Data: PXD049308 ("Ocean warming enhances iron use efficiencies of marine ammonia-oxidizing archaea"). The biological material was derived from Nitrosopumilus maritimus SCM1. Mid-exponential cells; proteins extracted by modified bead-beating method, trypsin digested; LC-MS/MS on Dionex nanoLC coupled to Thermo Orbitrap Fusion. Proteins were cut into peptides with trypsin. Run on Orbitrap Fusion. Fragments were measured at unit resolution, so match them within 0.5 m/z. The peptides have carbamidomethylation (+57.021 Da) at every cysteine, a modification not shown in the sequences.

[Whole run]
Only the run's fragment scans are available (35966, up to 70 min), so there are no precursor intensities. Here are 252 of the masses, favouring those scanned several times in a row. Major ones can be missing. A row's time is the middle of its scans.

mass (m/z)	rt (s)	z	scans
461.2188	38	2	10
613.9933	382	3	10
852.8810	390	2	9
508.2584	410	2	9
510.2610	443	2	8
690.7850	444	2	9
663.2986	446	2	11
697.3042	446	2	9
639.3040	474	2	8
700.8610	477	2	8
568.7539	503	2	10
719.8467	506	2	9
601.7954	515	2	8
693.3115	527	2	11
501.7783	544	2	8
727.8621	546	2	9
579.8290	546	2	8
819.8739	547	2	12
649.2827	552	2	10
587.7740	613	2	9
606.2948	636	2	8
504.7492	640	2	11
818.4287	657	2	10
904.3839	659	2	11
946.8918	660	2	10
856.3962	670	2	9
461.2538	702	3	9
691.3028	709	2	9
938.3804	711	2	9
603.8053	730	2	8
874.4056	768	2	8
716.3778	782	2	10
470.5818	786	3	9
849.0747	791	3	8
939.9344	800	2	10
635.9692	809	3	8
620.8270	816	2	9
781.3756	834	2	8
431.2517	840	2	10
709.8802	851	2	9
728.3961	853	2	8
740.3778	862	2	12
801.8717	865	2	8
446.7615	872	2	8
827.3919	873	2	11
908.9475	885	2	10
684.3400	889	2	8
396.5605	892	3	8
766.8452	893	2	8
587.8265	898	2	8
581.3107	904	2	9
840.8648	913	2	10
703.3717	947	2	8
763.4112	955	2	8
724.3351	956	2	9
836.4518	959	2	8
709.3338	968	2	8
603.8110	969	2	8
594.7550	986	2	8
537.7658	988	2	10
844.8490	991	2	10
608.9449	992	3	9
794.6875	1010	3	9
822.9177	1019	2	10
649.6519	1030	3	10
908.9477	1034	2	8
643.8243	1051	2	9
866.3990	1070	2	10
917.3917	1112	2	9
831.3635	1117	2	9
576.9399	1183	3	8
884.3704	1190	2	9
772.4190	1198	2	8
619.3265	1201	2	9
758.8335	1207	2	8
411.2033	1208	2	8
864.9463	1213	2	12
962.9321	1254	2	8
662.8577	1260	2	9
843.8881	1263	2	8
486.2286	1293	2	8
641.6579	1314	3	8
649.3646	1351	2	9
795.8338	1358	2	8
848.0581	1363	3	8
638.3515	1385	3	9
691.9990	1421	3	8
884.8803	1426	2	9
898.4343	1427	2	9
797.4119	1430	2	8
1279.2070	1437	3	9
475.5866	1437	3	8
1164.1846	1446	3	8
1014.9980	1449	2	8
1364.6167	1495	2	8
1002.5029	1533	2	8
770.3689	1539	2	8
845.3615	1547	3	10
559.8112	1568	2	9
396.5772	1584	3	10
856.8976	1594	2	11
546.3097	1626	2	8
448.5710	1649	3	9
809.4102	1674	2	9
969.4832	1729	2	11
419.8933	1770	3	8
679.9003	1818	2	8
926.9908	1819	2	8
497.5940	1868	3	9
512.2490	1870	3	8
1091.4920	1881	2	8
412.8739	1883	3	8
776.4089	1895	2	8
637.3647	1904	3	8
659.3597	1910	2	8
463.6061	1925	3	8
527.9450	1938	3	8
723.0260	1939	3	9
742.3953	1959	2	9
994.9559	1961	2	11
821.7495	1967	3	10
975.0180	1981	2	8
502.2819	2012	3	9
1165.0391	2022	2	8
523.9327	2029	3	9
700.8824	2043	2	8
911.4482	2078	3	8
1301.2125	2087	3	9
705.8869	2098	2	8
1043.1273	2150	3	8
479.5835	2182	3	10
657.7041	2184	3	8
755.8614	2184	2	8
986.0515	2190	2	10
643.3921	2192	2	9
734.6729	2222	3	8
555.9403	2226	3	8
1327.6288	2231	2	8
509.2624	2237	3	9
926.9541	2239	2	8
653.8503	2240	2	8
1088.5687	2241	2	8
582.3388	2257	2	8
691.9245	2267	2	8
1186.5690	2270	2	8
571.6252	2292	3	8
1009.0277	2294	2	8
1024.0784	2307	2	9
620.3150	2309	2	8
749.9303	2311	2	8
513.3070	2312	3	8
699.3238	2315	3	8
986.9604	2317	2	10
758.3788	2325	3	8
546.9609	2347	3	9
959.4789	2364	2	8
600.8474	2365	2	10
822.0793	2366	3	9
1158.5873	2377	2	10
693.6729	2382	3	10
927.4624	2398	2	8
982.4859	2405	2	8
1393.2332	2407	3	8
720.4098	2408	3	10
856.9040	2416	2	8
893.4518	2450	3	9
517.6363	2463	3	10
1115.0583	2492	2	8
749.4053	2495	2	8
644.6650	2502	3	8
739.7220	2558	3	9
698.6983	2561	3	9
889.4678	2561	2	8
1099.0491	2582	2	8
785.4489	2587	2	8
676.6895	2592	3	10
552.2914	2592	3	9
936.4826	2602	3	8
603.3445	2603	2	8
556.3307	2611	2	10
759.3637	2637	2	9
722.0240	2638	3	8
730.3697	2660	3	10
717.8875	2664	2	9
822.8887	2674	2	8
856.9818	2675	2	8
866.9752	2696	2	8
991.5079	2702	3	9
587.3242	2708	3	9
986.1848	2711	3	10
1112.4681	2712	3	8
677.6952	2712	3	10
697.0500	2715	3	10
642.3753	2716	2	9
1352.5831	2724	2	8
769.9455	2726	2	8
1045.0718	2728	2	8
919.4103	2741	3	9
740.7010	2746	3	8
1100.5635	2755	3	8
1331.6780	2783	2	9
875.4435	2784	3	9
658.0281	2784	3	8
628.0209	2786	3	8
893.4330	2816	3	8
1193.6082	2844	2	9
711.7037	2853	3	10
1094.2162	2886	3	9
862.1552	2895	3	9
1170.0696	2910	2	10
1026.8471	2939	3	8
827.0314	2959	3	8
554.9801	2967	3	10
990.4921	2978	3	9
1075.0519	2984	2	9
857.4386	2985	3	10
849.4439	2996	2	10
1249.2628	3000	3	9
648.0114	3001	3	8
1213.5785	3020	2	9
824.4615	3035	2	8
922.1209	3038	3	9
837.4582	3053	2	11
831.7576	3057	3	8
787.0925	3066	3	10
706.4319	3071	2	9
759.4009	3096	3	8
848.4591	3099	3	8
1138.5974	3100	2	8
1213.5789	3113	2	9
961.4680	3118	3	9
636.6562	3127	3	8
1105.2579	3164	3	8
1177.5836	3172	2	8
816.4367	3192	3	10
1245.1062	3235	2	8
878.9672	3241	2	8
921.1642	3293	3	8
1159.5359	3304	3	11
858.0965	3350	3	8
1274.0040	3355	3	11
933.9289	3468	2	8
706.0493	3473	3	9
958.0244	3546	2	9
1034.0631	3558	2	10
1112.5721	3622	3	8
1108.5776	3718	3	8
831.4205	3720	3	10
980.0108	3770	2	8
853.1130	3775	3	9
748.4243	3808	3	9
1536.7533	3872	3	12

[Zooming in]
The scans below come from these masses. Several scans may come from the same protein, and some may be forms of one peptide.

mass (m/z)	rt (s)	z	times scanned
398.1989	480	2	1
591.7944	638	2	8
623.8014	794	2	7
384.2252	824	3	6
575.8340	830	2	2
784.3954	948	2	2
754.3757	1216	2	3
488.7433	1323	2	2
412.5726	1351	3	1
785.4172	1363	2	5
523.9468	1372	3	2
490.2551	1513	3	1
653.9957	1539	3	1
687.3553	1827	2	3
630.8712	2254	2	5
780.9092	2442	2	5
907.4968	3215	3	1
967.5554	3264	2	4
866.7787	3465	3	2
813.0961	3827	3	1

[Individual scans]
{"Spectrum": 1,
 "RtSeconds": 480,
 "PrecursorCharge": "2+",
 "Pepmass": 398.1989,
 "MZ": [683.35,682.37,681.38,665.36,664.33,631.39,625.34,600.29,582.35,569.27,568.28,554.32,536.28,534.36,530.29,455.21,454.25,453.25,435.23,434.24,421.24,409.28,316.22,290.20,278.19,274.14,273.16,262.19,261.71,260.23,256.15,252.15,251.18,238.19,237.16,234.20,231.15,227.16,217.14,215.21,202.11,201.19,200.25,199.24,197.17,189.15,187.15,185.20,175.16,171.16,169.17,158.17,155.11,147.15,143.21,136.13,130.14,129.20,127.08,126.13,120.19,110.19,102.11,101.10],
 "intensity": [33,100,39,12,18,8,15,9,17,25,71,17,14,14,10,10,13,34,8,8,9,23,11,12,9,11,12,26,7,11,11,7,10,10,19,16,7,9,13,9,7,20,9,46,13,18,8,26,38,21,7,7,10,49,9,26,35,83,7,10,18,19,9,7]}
Proposed sequence: LGSEFDK
P(correct): 98%
From: Cysteine--tRNA ligase (cysS, A9A2F2)
Fragment ions: immonium F at 120.19 | y1-H2O at 129.20 | a2 at 143.21 | y1 at 147.15 | b2 at 171.16 | y2 at 262.19 | y3 at 409.28 | b5 at 534.36 | y5 at 625.34 | b6-H2O at 631.39 | y6-H2O at 664.33 | y6 at 682.37 | y6 M+1 at 683.35

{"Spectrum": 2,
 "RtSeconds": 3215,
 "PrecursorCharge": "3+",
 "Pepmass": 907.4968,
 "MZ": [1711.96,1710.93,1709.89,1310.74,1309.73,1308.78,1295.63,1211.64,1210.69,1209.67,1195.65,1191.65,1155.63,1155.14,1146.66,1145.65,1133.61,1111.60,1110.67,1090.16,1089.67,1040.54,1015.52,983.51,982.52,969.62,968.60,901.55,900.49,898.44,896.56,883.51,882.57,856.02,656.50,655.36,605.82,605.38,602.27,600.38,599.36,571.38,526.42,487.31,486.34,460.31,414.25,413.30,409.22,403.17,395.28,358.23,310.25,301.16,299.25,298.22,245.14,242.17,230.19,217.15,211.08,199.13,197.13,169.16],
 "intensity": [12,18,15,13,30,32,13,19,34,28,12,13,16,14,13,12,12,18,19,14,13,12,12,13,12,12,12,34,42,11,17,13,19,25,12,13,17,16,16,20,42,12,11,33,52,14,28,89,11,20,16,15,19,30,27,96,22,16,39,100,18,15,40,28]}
Proposed sequence: TQAWDGKLPLVVGEGGTPFIQIPVTP
P(correct): 99%
From: Band 7 protein (Nmar_0825, A9A5L0)
Fragment ions: y2-H2O at 199.13 | y2 at 217.15 | b2 at 230.19 | y3-H2O at 298.22 | b3 at 301.16 | y4-H2O at 395.28 | y4 at 413.30 | y4 M+1 at 414.25 | y5 at 526.42 | b5 at 602.27 | b11++ at 605.38 | b12++ at 655.36 | b8-H2O at 882.57 | y8-H2O at 896.56 | b8 at 900.49 | b19-H2O++ at 968.60 | b10 at 1110.67 | b22-H2O++ at 1145.65 | b11-H2O at 1191.65 | b11 at 1209.67 | y23++ at 1210.69 | b12 at 1308.78 | b12 M+1 at 1309.73 | b17 at 1709.89 | b17 M+1 at 1710.93

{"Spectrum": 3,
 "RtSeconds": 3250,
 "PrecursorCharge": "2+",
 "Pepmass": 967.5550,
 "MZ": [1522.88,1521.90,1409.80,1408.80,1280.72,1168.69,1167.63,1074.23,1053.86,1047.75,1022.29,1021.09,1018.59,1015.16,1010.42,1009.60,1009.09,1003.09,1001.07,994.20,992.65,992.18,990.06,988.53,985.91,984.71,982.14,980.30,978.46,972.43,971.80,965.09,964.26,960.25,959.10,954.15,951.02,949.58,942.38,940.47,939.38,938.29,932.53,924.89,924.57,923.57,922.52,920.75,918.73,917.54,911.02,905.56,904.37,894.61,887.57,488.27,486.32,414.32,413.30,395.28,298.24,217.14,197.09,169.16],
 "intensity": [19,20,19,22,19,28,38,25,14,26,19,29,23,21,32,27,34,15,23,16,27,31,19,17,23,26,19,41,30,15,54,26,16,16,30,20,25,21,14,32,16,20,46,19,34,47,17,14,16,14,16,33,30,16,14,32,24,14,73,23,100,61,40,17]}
Against scan 2, the neutral mass is about 786.37 Da lighter. Recurring here: that scan's y2 and y4. Shifted by that mass: that scan's b17 to 923.57 (b10 here).
Proposed sequence: LPLVVGEGGTPFIQIPVTP
P(correct): 90%
From: Band 7 protein (Nmar_0825, A9A5L0)
Fragment ions: y2 at 217.14 | a4 or y4-H2O at 395.28 | y4 at 413.30 | y4 M+1 at 414.32 | b10-H2O at 905.56 | b10 at 923.57 | b10 M+1 at 924.57 | a11 at 992.65 | b12 at 1167.63 | b12 M+1 at 1168.69 | b13 at 1280.72 | b14 at 1408.80 | b14 M+1 at 1409.80 | b15 at 1521.90 | b15 M+1 at 1522.88

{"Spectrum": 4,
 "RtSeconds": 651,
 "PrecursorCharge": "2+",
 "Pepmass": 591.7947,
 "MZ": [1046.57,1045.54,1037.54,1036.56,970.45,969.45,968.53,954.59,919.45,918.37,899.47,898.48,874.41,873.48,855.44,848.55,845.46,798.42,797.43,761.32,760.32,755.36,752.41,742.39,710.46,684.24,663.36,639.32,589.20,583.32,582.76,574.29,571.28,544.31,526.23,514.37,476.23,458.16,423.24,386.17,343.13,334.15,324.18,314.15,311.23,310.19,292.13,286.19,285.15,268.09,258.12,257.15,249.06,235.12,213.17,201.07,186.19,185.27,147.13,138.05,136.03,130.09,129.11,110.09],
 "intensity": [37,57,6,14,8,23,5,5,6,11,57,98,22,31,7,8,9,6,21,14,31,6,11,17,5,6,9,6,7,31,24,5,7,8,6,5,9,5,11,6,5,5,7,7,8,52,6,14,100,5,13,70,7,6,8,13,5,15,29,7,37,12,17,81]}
Proposed sequence: HFTSASEIYK
P(correct): 99%
From: DNA repair and recombination protein RadA (radA, A9A3M0)
Fragment ions: y1-H2O at 129.11 | immonium Y at 136.03 | y1 at 147.13 | a2 at 257.15 | b2-NH3 at 268.09 | b2 at 285.15 | y2-H2O at 292.13 | y2 at 310.19 | b3 at 386.17 | y3 at 423.24 | b5-H2O at 526.23 | b5 at 544.31 | precursor-H2O++ at 582.76 | y5 at 639.32 | y6 at 710.46 | b7-H2O at 742.39 | b7 at 760.32 | b7 M+1 at 761.32 | y7 at 797.43 | y7 M+1 at 798.42 | a8 at 845.46 | b8-H2O at 855.44 | b8 at 873.48 | y8 at 898.48 | y8 M+1 at 899.47 | b9 at 1036.56 | b9 M+1 at 1037.54 | y9 at 1045.54 | y9 M+1 at 1046.57

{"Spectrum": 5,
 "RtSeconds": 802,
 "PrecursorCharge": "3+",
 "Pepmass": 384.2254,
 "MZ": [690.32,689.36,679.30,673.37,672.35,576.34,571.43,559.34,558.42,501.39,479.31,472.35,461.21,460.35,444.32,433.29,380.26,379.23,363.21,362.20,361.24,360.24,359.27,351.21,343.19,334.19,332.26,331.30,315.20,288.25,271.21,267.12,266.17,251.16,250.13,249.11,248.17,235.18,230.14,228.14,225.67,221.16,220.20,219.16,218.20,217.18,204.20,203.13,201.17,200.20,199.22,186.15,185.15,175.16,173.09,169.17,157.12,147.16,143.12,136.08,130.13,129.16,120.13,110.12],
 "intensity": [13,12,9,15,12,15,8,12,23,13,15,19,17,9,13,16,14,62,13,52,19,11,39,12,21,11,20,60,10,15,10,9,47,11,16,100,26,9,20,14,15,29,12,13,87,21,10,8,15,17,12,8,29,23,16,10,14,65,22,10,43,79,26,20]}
Proposed sequence: QHLVDGGLIAK
P(correct): 99%
From: DNA repair and recombination protein RadA (radA, A9A3M0)
Fragment ions: immonium H at 110.12 | y1-H2O at 129.16 | y1 at 147.16 | y2-H2O at 200.20 | y2 at 218.20 | b2-H2O at 248.17 | b2-NH3 at 249.11 | b2 at 266.17 | y3 at 331.30 | b3-H2O at 361.24 | b3-NH3 at 362.20 | b3-NH3 M+1 at 363.21 | b3 at 379.23 | b3 M+1 at 380.26 | y4 at 444.32 | b4-H2O at 460.35 | y5 at 501.39 | y6 at 558.42 | y7 at 673.37

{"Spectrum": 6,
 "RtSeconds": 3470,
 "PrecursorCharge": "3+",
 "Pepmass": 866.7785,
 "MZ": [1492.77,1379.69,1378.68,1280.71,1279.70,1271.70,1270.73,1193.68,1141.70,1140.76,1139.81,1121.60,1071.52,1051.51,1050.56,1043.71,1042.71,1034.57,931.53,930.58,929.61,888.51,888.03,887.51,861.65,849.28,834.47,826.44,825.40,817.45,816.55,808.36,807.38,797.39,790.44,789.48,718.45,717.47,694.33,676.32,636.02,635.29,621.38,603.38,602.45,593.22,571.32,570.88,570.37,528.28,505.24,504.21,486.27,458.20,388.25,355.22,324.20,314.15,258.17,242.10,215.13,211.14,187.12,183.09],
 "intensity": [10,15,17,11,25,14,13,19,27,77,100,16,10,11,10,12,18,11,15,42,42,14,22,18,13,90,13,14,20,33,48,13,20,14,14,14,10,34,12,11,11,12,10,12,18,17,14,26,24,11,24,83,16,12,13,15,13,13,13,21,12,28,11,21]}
Proposed sequence: ITYTCSVPGAYDMPIIVDTLLQK
P(correct): 99%
From: 6,7-dimethyl-8-ribityllumazine synthase (Nmar_1615, A9A633)
Fragment ions: a2 at 187.12 | b2 at 215.13 | y2-NH3 at 258.17 | y3 at 388.25 | y10++ at 570.37 | y5 at 602.45 | b5-H2O at 621.38 | y11++ at 636.02 | y6 at 717.47 | y6 M+1 at 718.45 | a7 at 797.39 | b7-H2O at 807.38 | b7-H2O M+1 at 808.36 | y7 at 816.55 | b7 at 825.40 | y16++ at 887.51 | y8 at 929.61 | y9 at 1042.71 | y9 M+1 at 1043.71 | b10 at 1050.56 | y10 at 1139.81 | y10 M+1 at 1140.76 | y11 at 1270.73

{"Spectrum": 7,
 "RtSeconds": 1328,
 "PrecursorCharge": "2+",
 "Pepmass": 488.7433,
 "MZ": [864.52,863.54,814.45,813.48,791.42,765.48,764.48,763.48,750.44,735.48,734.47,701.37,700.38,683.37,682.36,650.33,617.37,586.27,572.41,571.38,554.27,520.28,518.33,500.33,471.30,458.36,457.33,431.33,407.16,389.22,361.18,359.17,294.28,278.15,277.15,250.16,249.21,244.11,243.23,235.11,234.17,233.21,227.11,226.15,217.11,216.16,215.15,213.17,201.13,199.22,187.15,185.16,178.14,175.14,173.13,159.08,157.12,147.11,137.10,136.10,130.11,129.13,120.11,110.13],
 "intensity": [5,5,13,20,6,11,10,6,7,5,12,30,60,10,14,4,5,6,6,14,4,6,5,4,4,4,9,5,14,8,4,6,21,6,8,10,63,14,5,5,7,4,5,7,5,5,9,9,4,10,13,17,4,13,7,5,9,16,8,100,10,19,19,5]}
Proposed sequence: YIENYFK
P(correct): 99%
From: Cysteine--tRNA ligase (cysS, A9A2F2)
Fragment ions: immonium F at 120.11 | y1-H2O at 129.13 | y1 at 147.11 | a2 at 249.21 | b2 at 277.15 | y2 at 294.28 | y3 at 457.33 | b4 at 520.28 | y4-NH3 at 554.27 | y4 at 571.38 | y4 M+1 at 572.41 | y5-H2O at 682.36 | y5 at 700.38 | y5 M+1 at 701.37 | y6 at 813.48 | y6 M+1 at 814.45

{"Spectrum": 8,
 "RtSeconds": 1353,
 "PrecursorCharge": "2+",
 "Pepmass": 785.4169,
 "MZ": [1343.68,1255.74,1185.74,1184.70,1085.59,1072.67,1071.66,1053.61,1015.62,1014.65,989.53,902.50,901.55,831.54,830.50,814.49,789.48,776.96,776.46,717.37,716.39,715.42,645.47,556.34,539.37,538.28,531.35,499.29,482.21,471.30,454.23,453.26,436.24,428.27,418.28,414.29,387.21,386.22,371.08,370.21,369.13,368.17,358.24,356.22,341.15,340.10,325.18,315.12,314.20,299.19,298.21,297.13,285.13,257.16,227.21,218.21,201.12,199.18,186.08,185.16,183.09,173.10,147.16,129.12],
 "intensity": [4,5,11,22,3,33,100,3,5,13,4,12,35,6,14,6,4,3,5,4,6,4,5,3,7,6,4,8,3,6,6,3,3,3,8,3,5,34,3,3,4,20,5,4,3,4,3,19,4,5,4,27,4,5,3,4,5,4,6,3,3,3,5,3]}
Proposed sequence: EANAIGIANANIAEAK
P(correct): 99%
From: Band 7 protein (Nmar_0825, A9A5L0)
Fragment ions: y1-H2O at 129.12 | y1 at 147.16 | a2 at 173.10 | b2-H2O at 183.09 | y2 at 218.21 | b3-H2O at 297.13 | b3 at 315.12 | a4 at 358.24 | b4-H2O at 368.17 | b4 at 386.22 | b4 M+1 at 387.21 | y4 at 418.28 | a5 at 471.30 | b5-NH3 at 482.21 | b5 at 499.29 | y5 at 531.35 | b6-H2O at 538.28 | b6-NH3 at 539.37 | b6 at 556.34 | y6 at 645.47 | y7 at 716.39 | precursor-H2O++ at 776.46 | y8 at 830.50 | y8 M+1 at 831.54 | y9 at 901.55 | y9 M+1 at 902.50 | y10 at 1014.65 | y10 M+1 at 1015.62 | y11-H2O at 1053.61 | y11 at 1071.66 | y11 M+1 at 1072.67 | y12 at 1184.70 | y12 M+1 at 1185.74 | y13 at 1255.74

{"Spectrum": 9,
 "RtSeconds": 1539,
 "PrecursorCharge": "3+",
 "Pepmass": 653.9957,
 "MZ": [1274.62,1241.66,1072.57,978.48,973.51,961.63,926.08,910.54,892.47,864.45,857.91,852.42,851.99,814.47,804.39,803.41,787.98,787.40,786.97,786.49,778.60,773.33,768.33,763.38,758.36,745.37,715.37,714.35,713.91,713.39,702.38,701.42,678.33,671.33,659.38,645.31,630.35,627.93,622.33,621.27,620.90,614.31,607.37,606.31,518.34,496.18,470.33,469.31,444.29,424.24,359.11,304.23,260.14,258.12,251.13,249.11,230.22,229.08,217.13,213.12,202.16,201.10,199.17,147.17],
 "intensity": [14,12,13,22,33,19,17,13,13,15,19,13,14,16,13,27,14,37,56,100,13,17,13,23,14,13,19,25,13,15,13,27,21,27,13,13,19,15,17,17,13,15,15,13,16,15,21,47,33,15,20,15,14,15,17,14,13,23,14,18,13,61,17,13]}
Proposed sequence: DLQTVETTVTVNYHPDK
P(correct): 99%
From: Band 7 protein (Nmar_0825, A9A5L0)
Fragment ions: y1 at 147.17 | a2 at 201.10 | b2 at 229.08 | y3 at 359.11 | y4 at 496.18 | y5 at 659.38 | y6 at 773.33 | y8 at 973.51 | y9 at 1072.57 | y11 at 1274.62

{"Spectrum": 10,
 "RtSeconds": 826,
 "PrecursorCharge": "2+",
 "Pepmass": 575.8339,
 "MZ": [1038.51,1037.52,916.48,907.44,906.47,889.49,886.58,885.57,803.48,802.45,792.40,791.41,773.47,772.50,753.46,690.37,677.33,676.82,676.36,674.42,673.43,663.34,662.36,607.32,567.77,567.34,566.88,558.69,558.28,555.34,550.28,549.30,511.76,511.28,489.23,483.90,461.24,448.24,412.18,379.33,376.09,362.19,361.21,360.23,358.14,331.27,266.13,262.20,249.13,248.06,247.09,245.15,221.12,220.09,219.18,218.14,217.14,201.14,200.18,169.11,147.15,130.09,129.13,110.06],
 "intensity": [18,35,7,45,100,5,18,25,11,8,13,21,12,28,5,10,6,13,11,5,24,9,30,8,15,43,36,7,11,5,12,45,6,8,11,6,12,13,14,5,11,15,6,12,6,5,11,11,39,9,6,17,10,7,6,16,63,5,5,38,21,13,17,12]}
Same neutral mass as scan 5, at another charge and at about the same time. Shared peaks include that scan's b2, b3, y1, y2, y3, y6 and y7.
Proposed sequence: QHLVDGGLIAK
P(correct): 99%
From: DNA repair and recombination protein RadA (radA, A9A3M0)
Fragment ions: immonium H at 110.06 | y1-H2O at 129.13 | y1 at 147.15 | y2-H2O at 200.18 | y2 at 218.14 | b2-H2O at 248.06 | b2-NH3 at 249.13 | b2 at 266.13 | y3 at 331.27 | b3-NH3 at 362.19 | b3 at 379.33 | b4-NH3 at 461.24 | y10++ at 511.76 | y6 at 558.28 | precursor-H2O++ at 566.88 | y7 at 673.43 | y7 M+1 at 674.42 | b7-NH3 at 690.37 | y8 at 772.50 | y8 M+1 at 773.47 | b8-H2O at 802.45 | b8-NH3 at 803.48 | y9 at 885.57 | y9 M+1 at 886.58 | b9-NH3 at 916.48

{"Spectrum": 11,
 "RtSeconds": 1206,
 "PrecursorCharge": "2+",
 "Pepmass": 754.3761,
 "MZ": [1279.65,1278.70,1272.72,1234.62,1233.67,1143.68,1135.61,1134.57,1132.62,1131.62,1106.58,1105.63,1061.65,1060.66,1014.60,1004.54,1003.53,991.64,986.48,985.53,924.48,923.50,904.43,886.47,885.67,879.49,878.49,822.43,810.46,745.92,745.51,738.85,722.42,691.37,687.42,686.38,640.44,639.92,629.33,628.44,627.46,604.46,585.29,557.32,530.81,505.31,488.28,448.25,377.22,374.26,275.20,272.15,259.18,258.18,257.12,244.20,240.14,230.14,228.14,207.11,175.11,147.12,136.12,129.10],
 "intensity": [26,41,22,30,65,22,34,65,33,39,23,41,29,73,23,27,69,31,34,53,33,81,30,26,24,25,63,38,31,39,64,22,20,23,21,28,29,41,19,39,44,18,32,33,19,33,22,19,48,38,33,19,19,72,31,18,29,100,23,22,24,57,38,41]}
Proposed sequence: TQFAHTMSVMVQK
P(correct): 99%
From: DNA repair and recombination protein RadA (radA, A9A3M0)
Fragment ions: y1-H2O at 129.10 | y1 at 147.12 | b2 at 230.14 | y2-H2O at 257.12 | y2 at 275.20 | y3 at 374.26 | b3 at 377.22 | b4 at 448.25 | y4-NH3 at 488.28 | y4 at 505.31 | y9++ at 530.81 | a5 or y10-H2O++ at 557.32 | b5 at 585.29 | y5 at 604.46 | y11++ at 639.92 | b6 at 686.38 | y6 at 691.37 | precursor-H2O++ at 745.51 | y7 at 822.43 | b8-H2O at 886.47 | b8 at 904.43 | y8 at 923.50 | y8 M+1 at 924.48 | b9-H2O at 985.53 | b9-H2O M+1 at 986.48 | b9 at 1003.53 | b9 M+1 at 1004.54 | y9 at 1060.66 | y9 M+1 at 1061.65 | y10 at 1131.62 | y10 M+1 at 1132.62 | b10 at 1134.57 | b10 M+1 at 1135.61 | b11 at 1233.67 | b11 M+1 at 1234.62 | y11 at 1278.70 | y11 M+1 at 1279.65

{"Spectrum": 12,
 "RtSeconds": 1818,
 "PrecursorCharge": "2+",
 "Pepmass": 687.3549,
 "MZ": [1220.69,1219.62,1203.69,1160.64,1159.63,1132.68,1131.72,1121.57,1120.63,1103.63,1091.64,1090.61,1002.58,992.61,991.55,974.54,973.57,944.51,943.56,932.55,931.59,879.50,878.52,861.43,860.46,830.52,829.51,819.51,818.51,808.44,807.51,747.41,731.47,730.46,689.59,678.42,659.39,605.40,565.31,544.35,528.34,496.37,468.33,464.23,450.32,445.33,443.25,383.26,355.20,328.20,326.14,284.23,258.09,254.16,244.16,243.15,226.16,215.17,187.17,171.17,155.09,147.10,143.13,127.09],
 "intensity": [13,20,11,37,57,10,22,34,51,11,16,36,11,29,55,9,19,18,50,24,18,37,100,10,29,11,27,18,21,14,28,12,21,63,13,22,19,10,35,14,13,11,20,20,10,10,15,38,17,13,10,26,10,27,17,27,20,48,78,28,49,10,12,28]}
Proposed sequence: GPVEIAEITGMEK
P(correct): 99%
From: DNA repair and recombination protein RadA (radA, A9A3M0)
Fragment ions: a2 at 127.09 | y1 at 147.10 | b2 at 155.09 | a3 at 226.16 | b3 at 254.16 | a4 at 355.20 | b4 at 383.26 | y4 at 464.23 | a5 at 468.33 | b5 at 496.37 | y5 at 565.31 | y7 at 807.51 | y7 M+1 at 808.44 | y8-H2O at 860.46 | y8 at 878.52 | y8 M+1 at 879.50 | y9-H2O at 973.57 | y9 at 991.55 | y9 M+1 at 992.61 | y10 at 1120.63 | y10 M+1 at 1121.57 | y11 at 1219.62 | y11 M+1 at 1220.69

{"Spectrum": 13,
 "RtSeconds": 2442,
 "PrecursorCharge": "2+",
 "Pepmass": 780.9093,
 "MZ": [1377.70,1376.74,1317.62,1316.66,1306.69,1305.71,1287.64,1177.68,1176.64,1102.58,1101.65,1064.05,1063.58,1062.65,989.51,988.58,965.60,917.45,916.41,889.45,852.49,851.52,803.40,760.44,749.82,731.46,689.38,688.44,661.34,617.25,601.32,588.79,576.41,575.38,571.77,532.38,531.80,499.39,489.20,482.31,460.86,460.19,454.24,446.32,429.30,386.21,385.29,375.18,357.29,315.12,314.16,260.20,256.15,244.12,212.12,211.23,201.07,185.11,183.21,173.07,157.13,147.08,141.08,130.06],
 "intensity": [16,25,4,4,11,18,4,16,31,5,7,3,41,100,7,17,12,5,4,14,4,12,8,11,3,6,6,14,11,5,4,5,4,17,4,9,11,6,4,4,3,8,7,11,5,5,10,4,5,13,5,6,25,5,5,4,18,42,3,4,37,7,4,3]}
Proposed sequence: ALAENPNYLEWLK
P(correct): 99%
From: Band 7 protein (Nmar_0825, A9A5L0)
Fragment ions: y1-NH3 at 130.06 | y1 at 147.08 | a2 at 157.13 | b2 at 185.11 | b3 at 256.15 | y2 at 260.20 | a4 at 357.29 | b4 at 385.29 | y3-NH3 at 429.30 | y3 at 446.32 | b5-NH3 at 482.31 | b5 at 499.39 | y8++ at 531.80 | y4 at 575.38 | y4 M+1 at 576.41 | y9++ at 588.79 | y5 at 688.44 | y5 M+1 at 689.38 | y6 at 851.52 | y6 M+1 at 852.49 | y7 at 965.60 | y8 at 1062.65 | y8 M+1 at 1063.58 | y9 at 1176.64 | y9 M+1 at 1177.68 | y10-H2O at 1287.64 | y10 at 1305.71 | y10 M+1 at 1306.69 | y11 at 1376.74 | y11 M+1 at 1377.70

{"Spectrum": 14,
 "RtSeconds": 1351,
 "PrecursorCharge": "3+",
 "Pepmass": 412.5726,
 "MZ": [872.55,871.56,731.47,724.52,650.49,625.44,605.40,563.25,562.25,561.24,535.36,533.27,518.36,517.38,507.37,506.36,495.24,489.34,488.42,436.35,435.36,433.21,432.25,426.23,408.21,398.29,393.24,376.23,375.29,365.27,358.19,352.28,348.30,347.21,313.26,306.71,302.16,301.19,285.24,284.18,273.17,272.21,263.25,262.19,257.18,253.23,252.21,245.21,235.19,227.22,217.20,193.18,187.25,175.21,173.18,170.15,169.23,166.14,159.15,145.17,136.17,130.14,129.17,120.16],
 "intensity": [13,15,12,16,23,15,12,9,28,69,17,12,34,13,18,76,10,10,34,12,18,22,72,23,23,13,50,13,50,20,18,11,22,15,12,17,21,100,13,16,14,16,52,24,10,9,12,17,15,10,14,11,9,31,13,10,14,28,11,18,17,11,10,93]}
Proposed sequence: LNHFVHLLSR
P(correct): 99%
From: DNA repair and recombination protein RadA (radA, A9A3M0)
Fragment ions: immonium F at 120.16 | y1 at 175.21 | y2 at 262.19 | y5++ at 313.26 | b3-H2O at 347.21 | b3 at 365.27 | y3 at 375.29 | y3 M+1 at 376.23 | y4 at 488.42 | y4 M+1 at 489.34 | y5 at 625.44 | y6 at 724.52 | y7 at 871.56

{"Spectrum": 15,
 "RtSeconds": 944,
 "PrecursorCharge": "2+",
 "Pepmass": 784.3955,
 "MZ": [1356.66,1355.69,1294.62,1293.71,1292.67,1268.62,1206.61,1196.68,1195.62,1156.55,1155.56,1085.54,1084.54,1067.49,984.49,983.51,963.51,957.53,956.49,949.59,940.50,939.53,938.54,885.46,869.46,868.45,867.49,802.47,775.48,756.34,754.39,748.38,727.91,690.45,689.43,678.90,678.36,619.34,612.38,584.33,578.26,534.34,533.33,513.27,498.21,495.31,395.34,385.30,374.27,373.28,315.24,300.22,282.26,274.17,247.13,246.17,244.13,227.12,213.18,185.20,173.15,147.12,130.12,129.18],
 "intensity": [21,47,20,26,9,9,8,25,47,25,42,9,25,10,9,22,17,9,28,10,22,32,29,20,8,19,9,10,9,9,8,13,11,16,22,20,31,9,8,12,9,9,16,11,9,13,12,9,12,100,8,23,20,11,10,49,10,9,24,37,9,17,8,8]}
Proposed sequence: IVSIAQAHEMDPEK
P(correct): 99%
From: DNA repair and recombination protein RadA (radA, A9A3M0)
Fragment ions: y1-H2O at 129.18 | y1-NH3 at 130.12 | y1 at 147.12 | a2 at 185.20 | b2 at 213.18 | b3-H2O at 282.26 | b3 at 300.22 | y3 at 373.28 | y3 M+1 at 374.27 | a4 at 385.30 | b4-H2O at 395.34 | b6 at 612.38 | y5 at 619.34 | y12++ at 678.36 | y13++ at 727.91 | y6 at 748.38 | precursor-H2O++ at 775.48 | b8-H2O at 802.47 | y7-NH3 at 868.45 | y7-NH3 M+1 at 869.46 | y7 at 885.46 | b9 at 949.59 | y8 at 956.49 | y8 M+1 at 957.53 | y9-NH3 at 1067.49 | y9 at 1084.54 | y9 M+1 at 1085.54 | y10 at 1155.56 | y10 M+1 at 1156.55 | b11 at 1195.62 | b11 M+1 at 1196.68 | y11 at 1268.62 | b12 at 1292.67 | y12 at 1355.69 | y12 M+1 at 1356.66

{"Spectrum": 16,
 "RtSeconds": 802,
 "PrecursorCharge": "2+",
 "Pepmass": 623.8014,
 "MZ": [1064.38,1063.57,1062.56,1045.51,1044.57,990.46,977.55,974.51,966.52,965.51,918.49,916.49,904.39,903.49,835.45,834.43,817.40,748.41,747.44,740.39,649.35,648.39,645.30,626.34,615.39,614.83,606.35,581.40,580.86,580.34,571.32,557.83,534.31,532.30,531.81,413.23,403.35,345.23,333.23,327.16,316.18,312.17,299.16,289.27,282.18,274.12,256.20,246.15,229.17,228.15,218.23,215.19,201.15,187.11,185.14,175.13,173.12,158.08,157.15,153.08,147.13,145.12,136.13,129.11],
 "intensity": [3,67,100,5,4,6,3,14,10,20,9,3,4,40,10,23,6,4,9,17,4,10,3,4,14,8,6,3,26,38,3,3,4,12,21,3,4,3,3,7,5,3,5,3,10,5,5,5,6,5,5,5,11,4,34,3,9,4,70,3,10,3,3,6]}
Proposed sequence: SPPMSVNMNAAK
P(correct): 99%
From: Band 7 protein (Nmar_0825, A9A5L0)
Fragment ions: y1-H2O at 129.11 | y1 at 147.13 | a2 at 157.15 | b2 at 185.14 | y2-NH3 at 201.15 | y2 at 218.23 | b3 at 282.18 | y3 at 289.27 | y4 at 403.35 | b4 at 413.23 | y10++ at 531.81 | y5 at 534.31 | y11++ at 580.34 | precursor-H2O++ at 614.83 | y6 at 648.39 | y6 M+1 at 649.35 | y7 at 747.44 | y7 M+1 at 748.41 | y8-NH3 at 817.40 | y8 at 834.43 | y8 M+1 at 835.45 | y9 at 965.51 | y9 M+1 at 966.52 | y10-H2O at 1044.57 | y10-NH3 at 1045.51 | y10 at 1062.56 | y10 M+1 at 1063.57

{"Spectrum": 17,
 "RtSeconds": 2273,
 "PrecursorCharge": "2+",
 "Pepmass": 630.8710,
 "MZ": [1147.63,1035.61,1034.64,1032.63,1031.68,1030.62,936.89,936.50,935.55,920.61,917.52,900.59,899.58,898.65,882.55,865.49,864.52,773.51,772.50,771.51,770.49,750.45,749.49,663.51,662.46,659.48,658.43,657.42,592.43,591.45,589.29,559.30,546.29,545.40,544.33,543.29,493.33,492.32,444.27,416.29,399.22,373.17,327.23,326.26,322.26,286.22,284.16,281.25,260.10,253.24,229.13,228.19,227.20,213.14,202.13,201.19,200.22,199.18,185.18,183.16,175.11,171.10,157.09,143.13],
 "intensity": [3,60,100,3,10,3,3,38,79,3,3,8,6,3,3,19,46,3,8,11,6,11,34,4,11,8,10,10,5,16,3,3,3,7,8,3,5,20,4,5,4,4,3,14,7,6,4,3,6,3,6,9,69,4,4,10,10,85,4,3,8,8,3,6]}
Proposed sequence: LIVADSAVGLFR
P(correct): 99%
From: DNA repair and recombination protein RadA (radA, A9A3M0)
Fragment ions: y1-H2O at 157.09 | y1 at 175.11 | a2 at 199.18 | b2 at 227.20 | y2 at 322.26 | b3 at 326.26 | y4 at 492.32 | y4 M+1 at 493.33 | y5 at 591.45 | y5 M+1 at 592.43 | y6 at 662.46 | y6 M+1 at 663.51 | y7 at 749.49 | y7 M+1 at 750.45 | y8 at 864.52 | y8 M+1 at 865.49 | y9-H2O at 917.52 | y9 at 935.55 | y9 M+1 at 936.50 | y10 at 1034.64 | y10 M+1 at 1035.61 | y11 at 1147.63

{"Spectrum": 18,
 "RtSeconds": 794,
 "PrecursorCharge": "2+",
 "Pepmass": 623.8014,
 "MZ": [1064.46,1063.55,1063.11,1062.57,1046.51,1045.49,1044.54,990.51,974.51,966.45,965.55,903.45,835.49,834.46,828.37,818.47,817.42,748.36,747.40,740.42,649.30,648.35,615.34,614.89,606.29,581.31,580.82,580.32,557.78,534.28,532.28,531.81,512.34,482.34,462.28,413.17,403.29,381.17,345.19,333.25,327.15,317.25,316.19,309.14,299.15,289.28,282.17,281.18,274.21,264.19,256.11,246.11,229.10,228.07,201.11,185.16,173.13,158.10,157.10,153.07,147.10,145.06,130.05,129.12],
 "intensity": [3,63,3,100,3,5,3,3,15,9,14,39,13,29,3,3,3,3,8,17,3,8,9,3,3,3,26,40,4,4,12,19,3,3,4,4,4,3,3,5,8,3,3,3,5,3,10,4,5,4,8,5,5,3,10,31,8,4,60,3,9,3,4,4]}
The same precursor as scan 16 and at about the same time. Recurring here: that scan's y5, y6, y7, y8, y9, y10, y10++ and y11++.
Proposed sequence: SPPMSVNMNAAK
P(correct): 99%
From: Band 7 protein (Nmar_0825, A9A5L0)
Fragment ions: y1-H2O at 129.12 | y1 at 147.10 | a2 at 157.10 | b2 at 185.16 | y2-NH3 at 201.11 | b3-H2O at 264.19 | b3 at 282.17 | y3 at 289.28 | y4 at 403.29 | b4 at 413.17 | b5-H2O at 482.34 | y10++ at 531.81 | y5 at 534.28 | y11++ at 580.32 | precursor-H2O++ at 614.89 | y6 at 648.35 | y6 M+1 at 649.30 | y7 at 747.40 | y7 M+1 at 748.36 | y8-NH3 at 817.42 | y8 at 834.46 | y8 M+1 at 835.49 | y9 at 965.55 | y9 M+1 at 966.45 | y10-H2O at 1044.54 | y10-NH3 at 1045.49 | y10-NH3 M+1 at 1046.51 | y10 at 1062.57

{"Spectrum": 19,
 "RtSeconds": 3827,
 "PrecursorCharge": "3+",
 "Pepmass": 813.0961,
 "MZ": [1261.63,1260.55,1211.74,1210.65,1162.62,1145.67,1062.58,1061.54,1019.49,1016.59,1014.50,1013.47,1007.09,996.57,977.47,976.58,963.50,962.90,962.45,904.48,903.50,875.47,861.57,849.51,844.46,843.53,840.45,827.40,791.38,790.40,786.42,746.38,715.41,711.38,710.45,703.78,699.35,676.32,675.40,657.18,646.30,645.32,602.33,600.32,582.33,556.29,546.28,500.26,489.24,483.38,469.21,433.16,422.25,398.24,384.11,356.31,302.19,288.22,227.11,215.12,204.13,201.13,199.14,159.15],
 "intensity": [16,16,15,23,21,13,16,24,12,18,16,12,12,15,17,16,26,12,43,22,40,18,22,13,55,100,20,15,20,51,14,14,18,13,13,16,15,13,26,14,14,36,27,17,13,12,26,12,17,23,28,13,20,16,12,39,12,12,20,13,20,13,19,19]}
Proposed sequence: LIELLPQEQIDELIDEIEER
P(correct): 99%
From: Exosome protein (Nmar_1513, A9A4V5)
Fragment ions: a2 at 199.14 | b3 at 356.31 | y3 at 433.16 | y4 at 546.28 | b5 at 582.33 | y5 at 675.40 | y5 M+1 at 676.32 | y6 at 790.40 | y6 M+1 at 791.38 | y7 at 903.50 | y7 M+1 at 904.48 | y8 at 1016.59 | y9 at 1145.67 | y19++ at 1162.62 | y10 at 1260.55

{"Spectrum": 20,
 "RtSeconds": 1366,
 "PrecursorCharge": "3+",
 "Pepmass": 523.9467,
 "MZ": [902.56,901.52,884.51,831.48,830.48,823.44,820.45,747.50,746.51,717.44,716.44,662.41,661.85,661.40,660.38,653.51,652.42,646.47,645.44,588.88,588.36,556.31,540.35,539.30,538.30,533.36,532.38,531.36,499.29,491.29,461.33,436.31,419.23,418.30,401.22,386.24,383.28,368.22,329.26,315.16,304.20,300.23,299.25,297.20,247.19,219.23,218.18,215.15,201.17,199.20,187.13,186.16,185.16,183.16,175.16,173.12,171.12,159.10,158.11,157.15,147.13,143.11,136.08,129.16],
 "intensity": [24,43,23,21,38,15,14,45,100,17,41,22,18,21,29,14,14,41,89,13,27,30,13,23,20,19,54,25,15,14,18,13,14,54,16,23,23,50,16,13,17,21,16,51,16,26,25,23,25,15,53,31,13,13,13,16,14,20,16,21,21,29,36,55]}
Same neutral mass as scan 8, at another charge and at about the same time. Shared peaks include scan 8's y1, y2, y4, y5, y6, y7, y8 and y9.
Proposed sequence: EANAIGIANANIAEAK
P(correct): 99%
From: Band 7 protein (Nmar_0825, A9A5L0)
Fragment ions: y1-H2O at 129.16 | y1 at 147.13 | a2 at 173.12 | b2-H2O at 183.16 | b2 at 201.17 | y2 at 218.18 | b3-H2O at 297.20 | b3 at 315.16 | y3-H2O at 329.26 | b4-H2O at 368.22 | b4 at 386.24 | y4-NH3 at 401.22 | y4 at 418.30 | y4 M+1 at 419.23 | b5 at 499.29 | y5 at 531.36 | b6-H2O at 538.30 | b6-NH3 at 539.30 | b6 at 556.31 | y6 at 645.44 | y6 M+1 at 646.47 | b7-NH3 at 652.42 | y7 at 716.44 | y7 M+1 at 717.44 | y8 at 830.48 | y8 M+1 at 831.48 | y9-NH3 at 884.51 | y9 at 901.52 | y9 M+1 at 902.56

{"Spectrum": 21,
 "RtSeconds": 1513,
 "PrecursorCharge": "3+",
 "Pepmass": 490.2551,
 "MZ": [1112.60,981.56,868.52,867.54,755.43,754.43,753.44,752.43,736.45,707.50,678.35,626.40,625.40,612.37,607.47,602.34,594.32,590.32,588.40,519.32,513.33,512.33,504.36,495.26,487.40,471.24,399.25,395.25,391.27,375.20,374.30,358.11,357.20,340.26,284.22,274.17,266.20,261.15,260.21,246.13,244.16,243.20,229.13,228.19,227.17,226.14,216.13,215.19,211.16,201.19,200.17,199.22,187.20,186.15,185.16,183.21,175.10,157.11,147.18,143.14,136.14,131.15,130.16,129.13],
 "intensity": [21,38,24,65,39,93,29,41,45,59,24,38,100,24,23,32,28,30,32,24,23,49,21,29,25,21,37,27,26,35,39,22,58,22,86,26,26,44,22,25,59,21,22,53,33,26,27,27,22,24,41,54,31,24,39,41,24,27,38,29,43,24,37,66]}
Proposed sequence: LNEMNIELIDHK
P(correct): 99%
From: Cysteine--tRNA ligase (cysS, A9A2F2)
Fragment ions: y1-H2O at 129.13 | y1 at 147.18 | b2-NH3 at 211.16 | b2 at 228.19 | y2-H2O at 266.20 | y2 at 284.22 | b3-NH3 at 340.26 | b3 at 357.20 | y3 at 399.25 | b4-NH3 at 471.24 | y4-NH3 at 495.26 | y4 at 512.33 | b5 at 602.34 | y5-H2O at 607.47 | y10-H2O++ at 612.37 | y5 at 625.40 | y5 M+1 at 626.40 | y11++ at 678.35 | y6 at 754.43 | y6 M+1 at 755.43 | y7 at 867.54 | y7 M+1 at 868.52 | y8 at 981.56 | y9 at 1112.60

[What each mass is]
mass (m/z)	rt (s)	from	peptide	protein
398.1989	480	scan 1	LGSEFDK	cysS
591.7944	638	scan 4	HFTSASEIYK	radA
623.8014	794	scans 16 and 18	SPPMSVNMNAAK	Band 7 protein (A9A5L0)
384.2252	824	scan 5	QHLVDGGLIAK	radA
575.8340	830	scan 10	QHLVDGGLIAK	radA
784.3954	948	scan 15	IVSIAQAHEMDPEK	radA
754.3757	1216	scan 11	TQFAHTMSVMVQK	radA
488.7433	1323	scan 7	YIENYFK	cysS
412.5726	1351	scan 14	LNHFVHLLSR	radA
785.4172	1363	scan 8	EANAIGIANANIAEAK	Band 7 protein (A9A5L0)
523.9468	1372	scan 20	EANAIGIANANIAEAK	Band 7 protein (A9A5L0)
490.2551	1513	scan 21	LNEMNIELIDHK	cysS
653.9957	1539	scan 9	DLQTVETTVTVNYHPDK	Band 7 protein (A9A5L0)
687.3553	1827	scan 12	GPVEIAEITGMEK	radA
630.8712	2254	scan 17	LIVADSAVGLFR	radA
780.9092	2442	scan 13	ALAENPNYLEWLK	Band 7 protein (A9A5L0)
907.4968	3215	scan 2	TQAWDGKLPLVVGEGGTPFIQIPVTP	Band 7 protein (A9A5L0)
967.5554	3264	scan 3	LPLVVGEGGTPFIQIPVTP	Band 7 protein (A9A5L0)
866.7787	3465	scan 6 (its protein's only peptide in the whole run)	ITYTCSVPGAYDMPIIVDTLLQK	6,7-dimethyl-8-ribityllumazine synthase (A9A633) (rests on one peptide)
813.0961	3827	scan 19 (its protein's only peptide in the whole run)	LIELLPQEQIDELIDEIEER	Exosome protein (A9A4V5) (rests on one peptide)

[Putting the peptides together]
- Scans 1, 7 and 21: 3 peptides of Cysteine--tRNA ligase (cysS, A9A2F2). These scans cover residues 89-95, 339-345 and 436-447 of its 462 residues.
- Scans 2, 3, 8, 9, 13, 16, 18 and 20: 6 peptides of Band 7 protein (Nmar_0825, A9A5L0). These scans cover residues 6-17, 95-111, 222-237 and 249-287 of its 287 residues.
- Scans 4, 5, 10, 11, 12, 14, 15 and 17: 7 peptides of DNA repair and recombination protein RadA (radA, A9A3M0). These scans cover residues 36-48, 60-80, 120-132, 157-170, 204-215 and 231-240 of its 388 residues.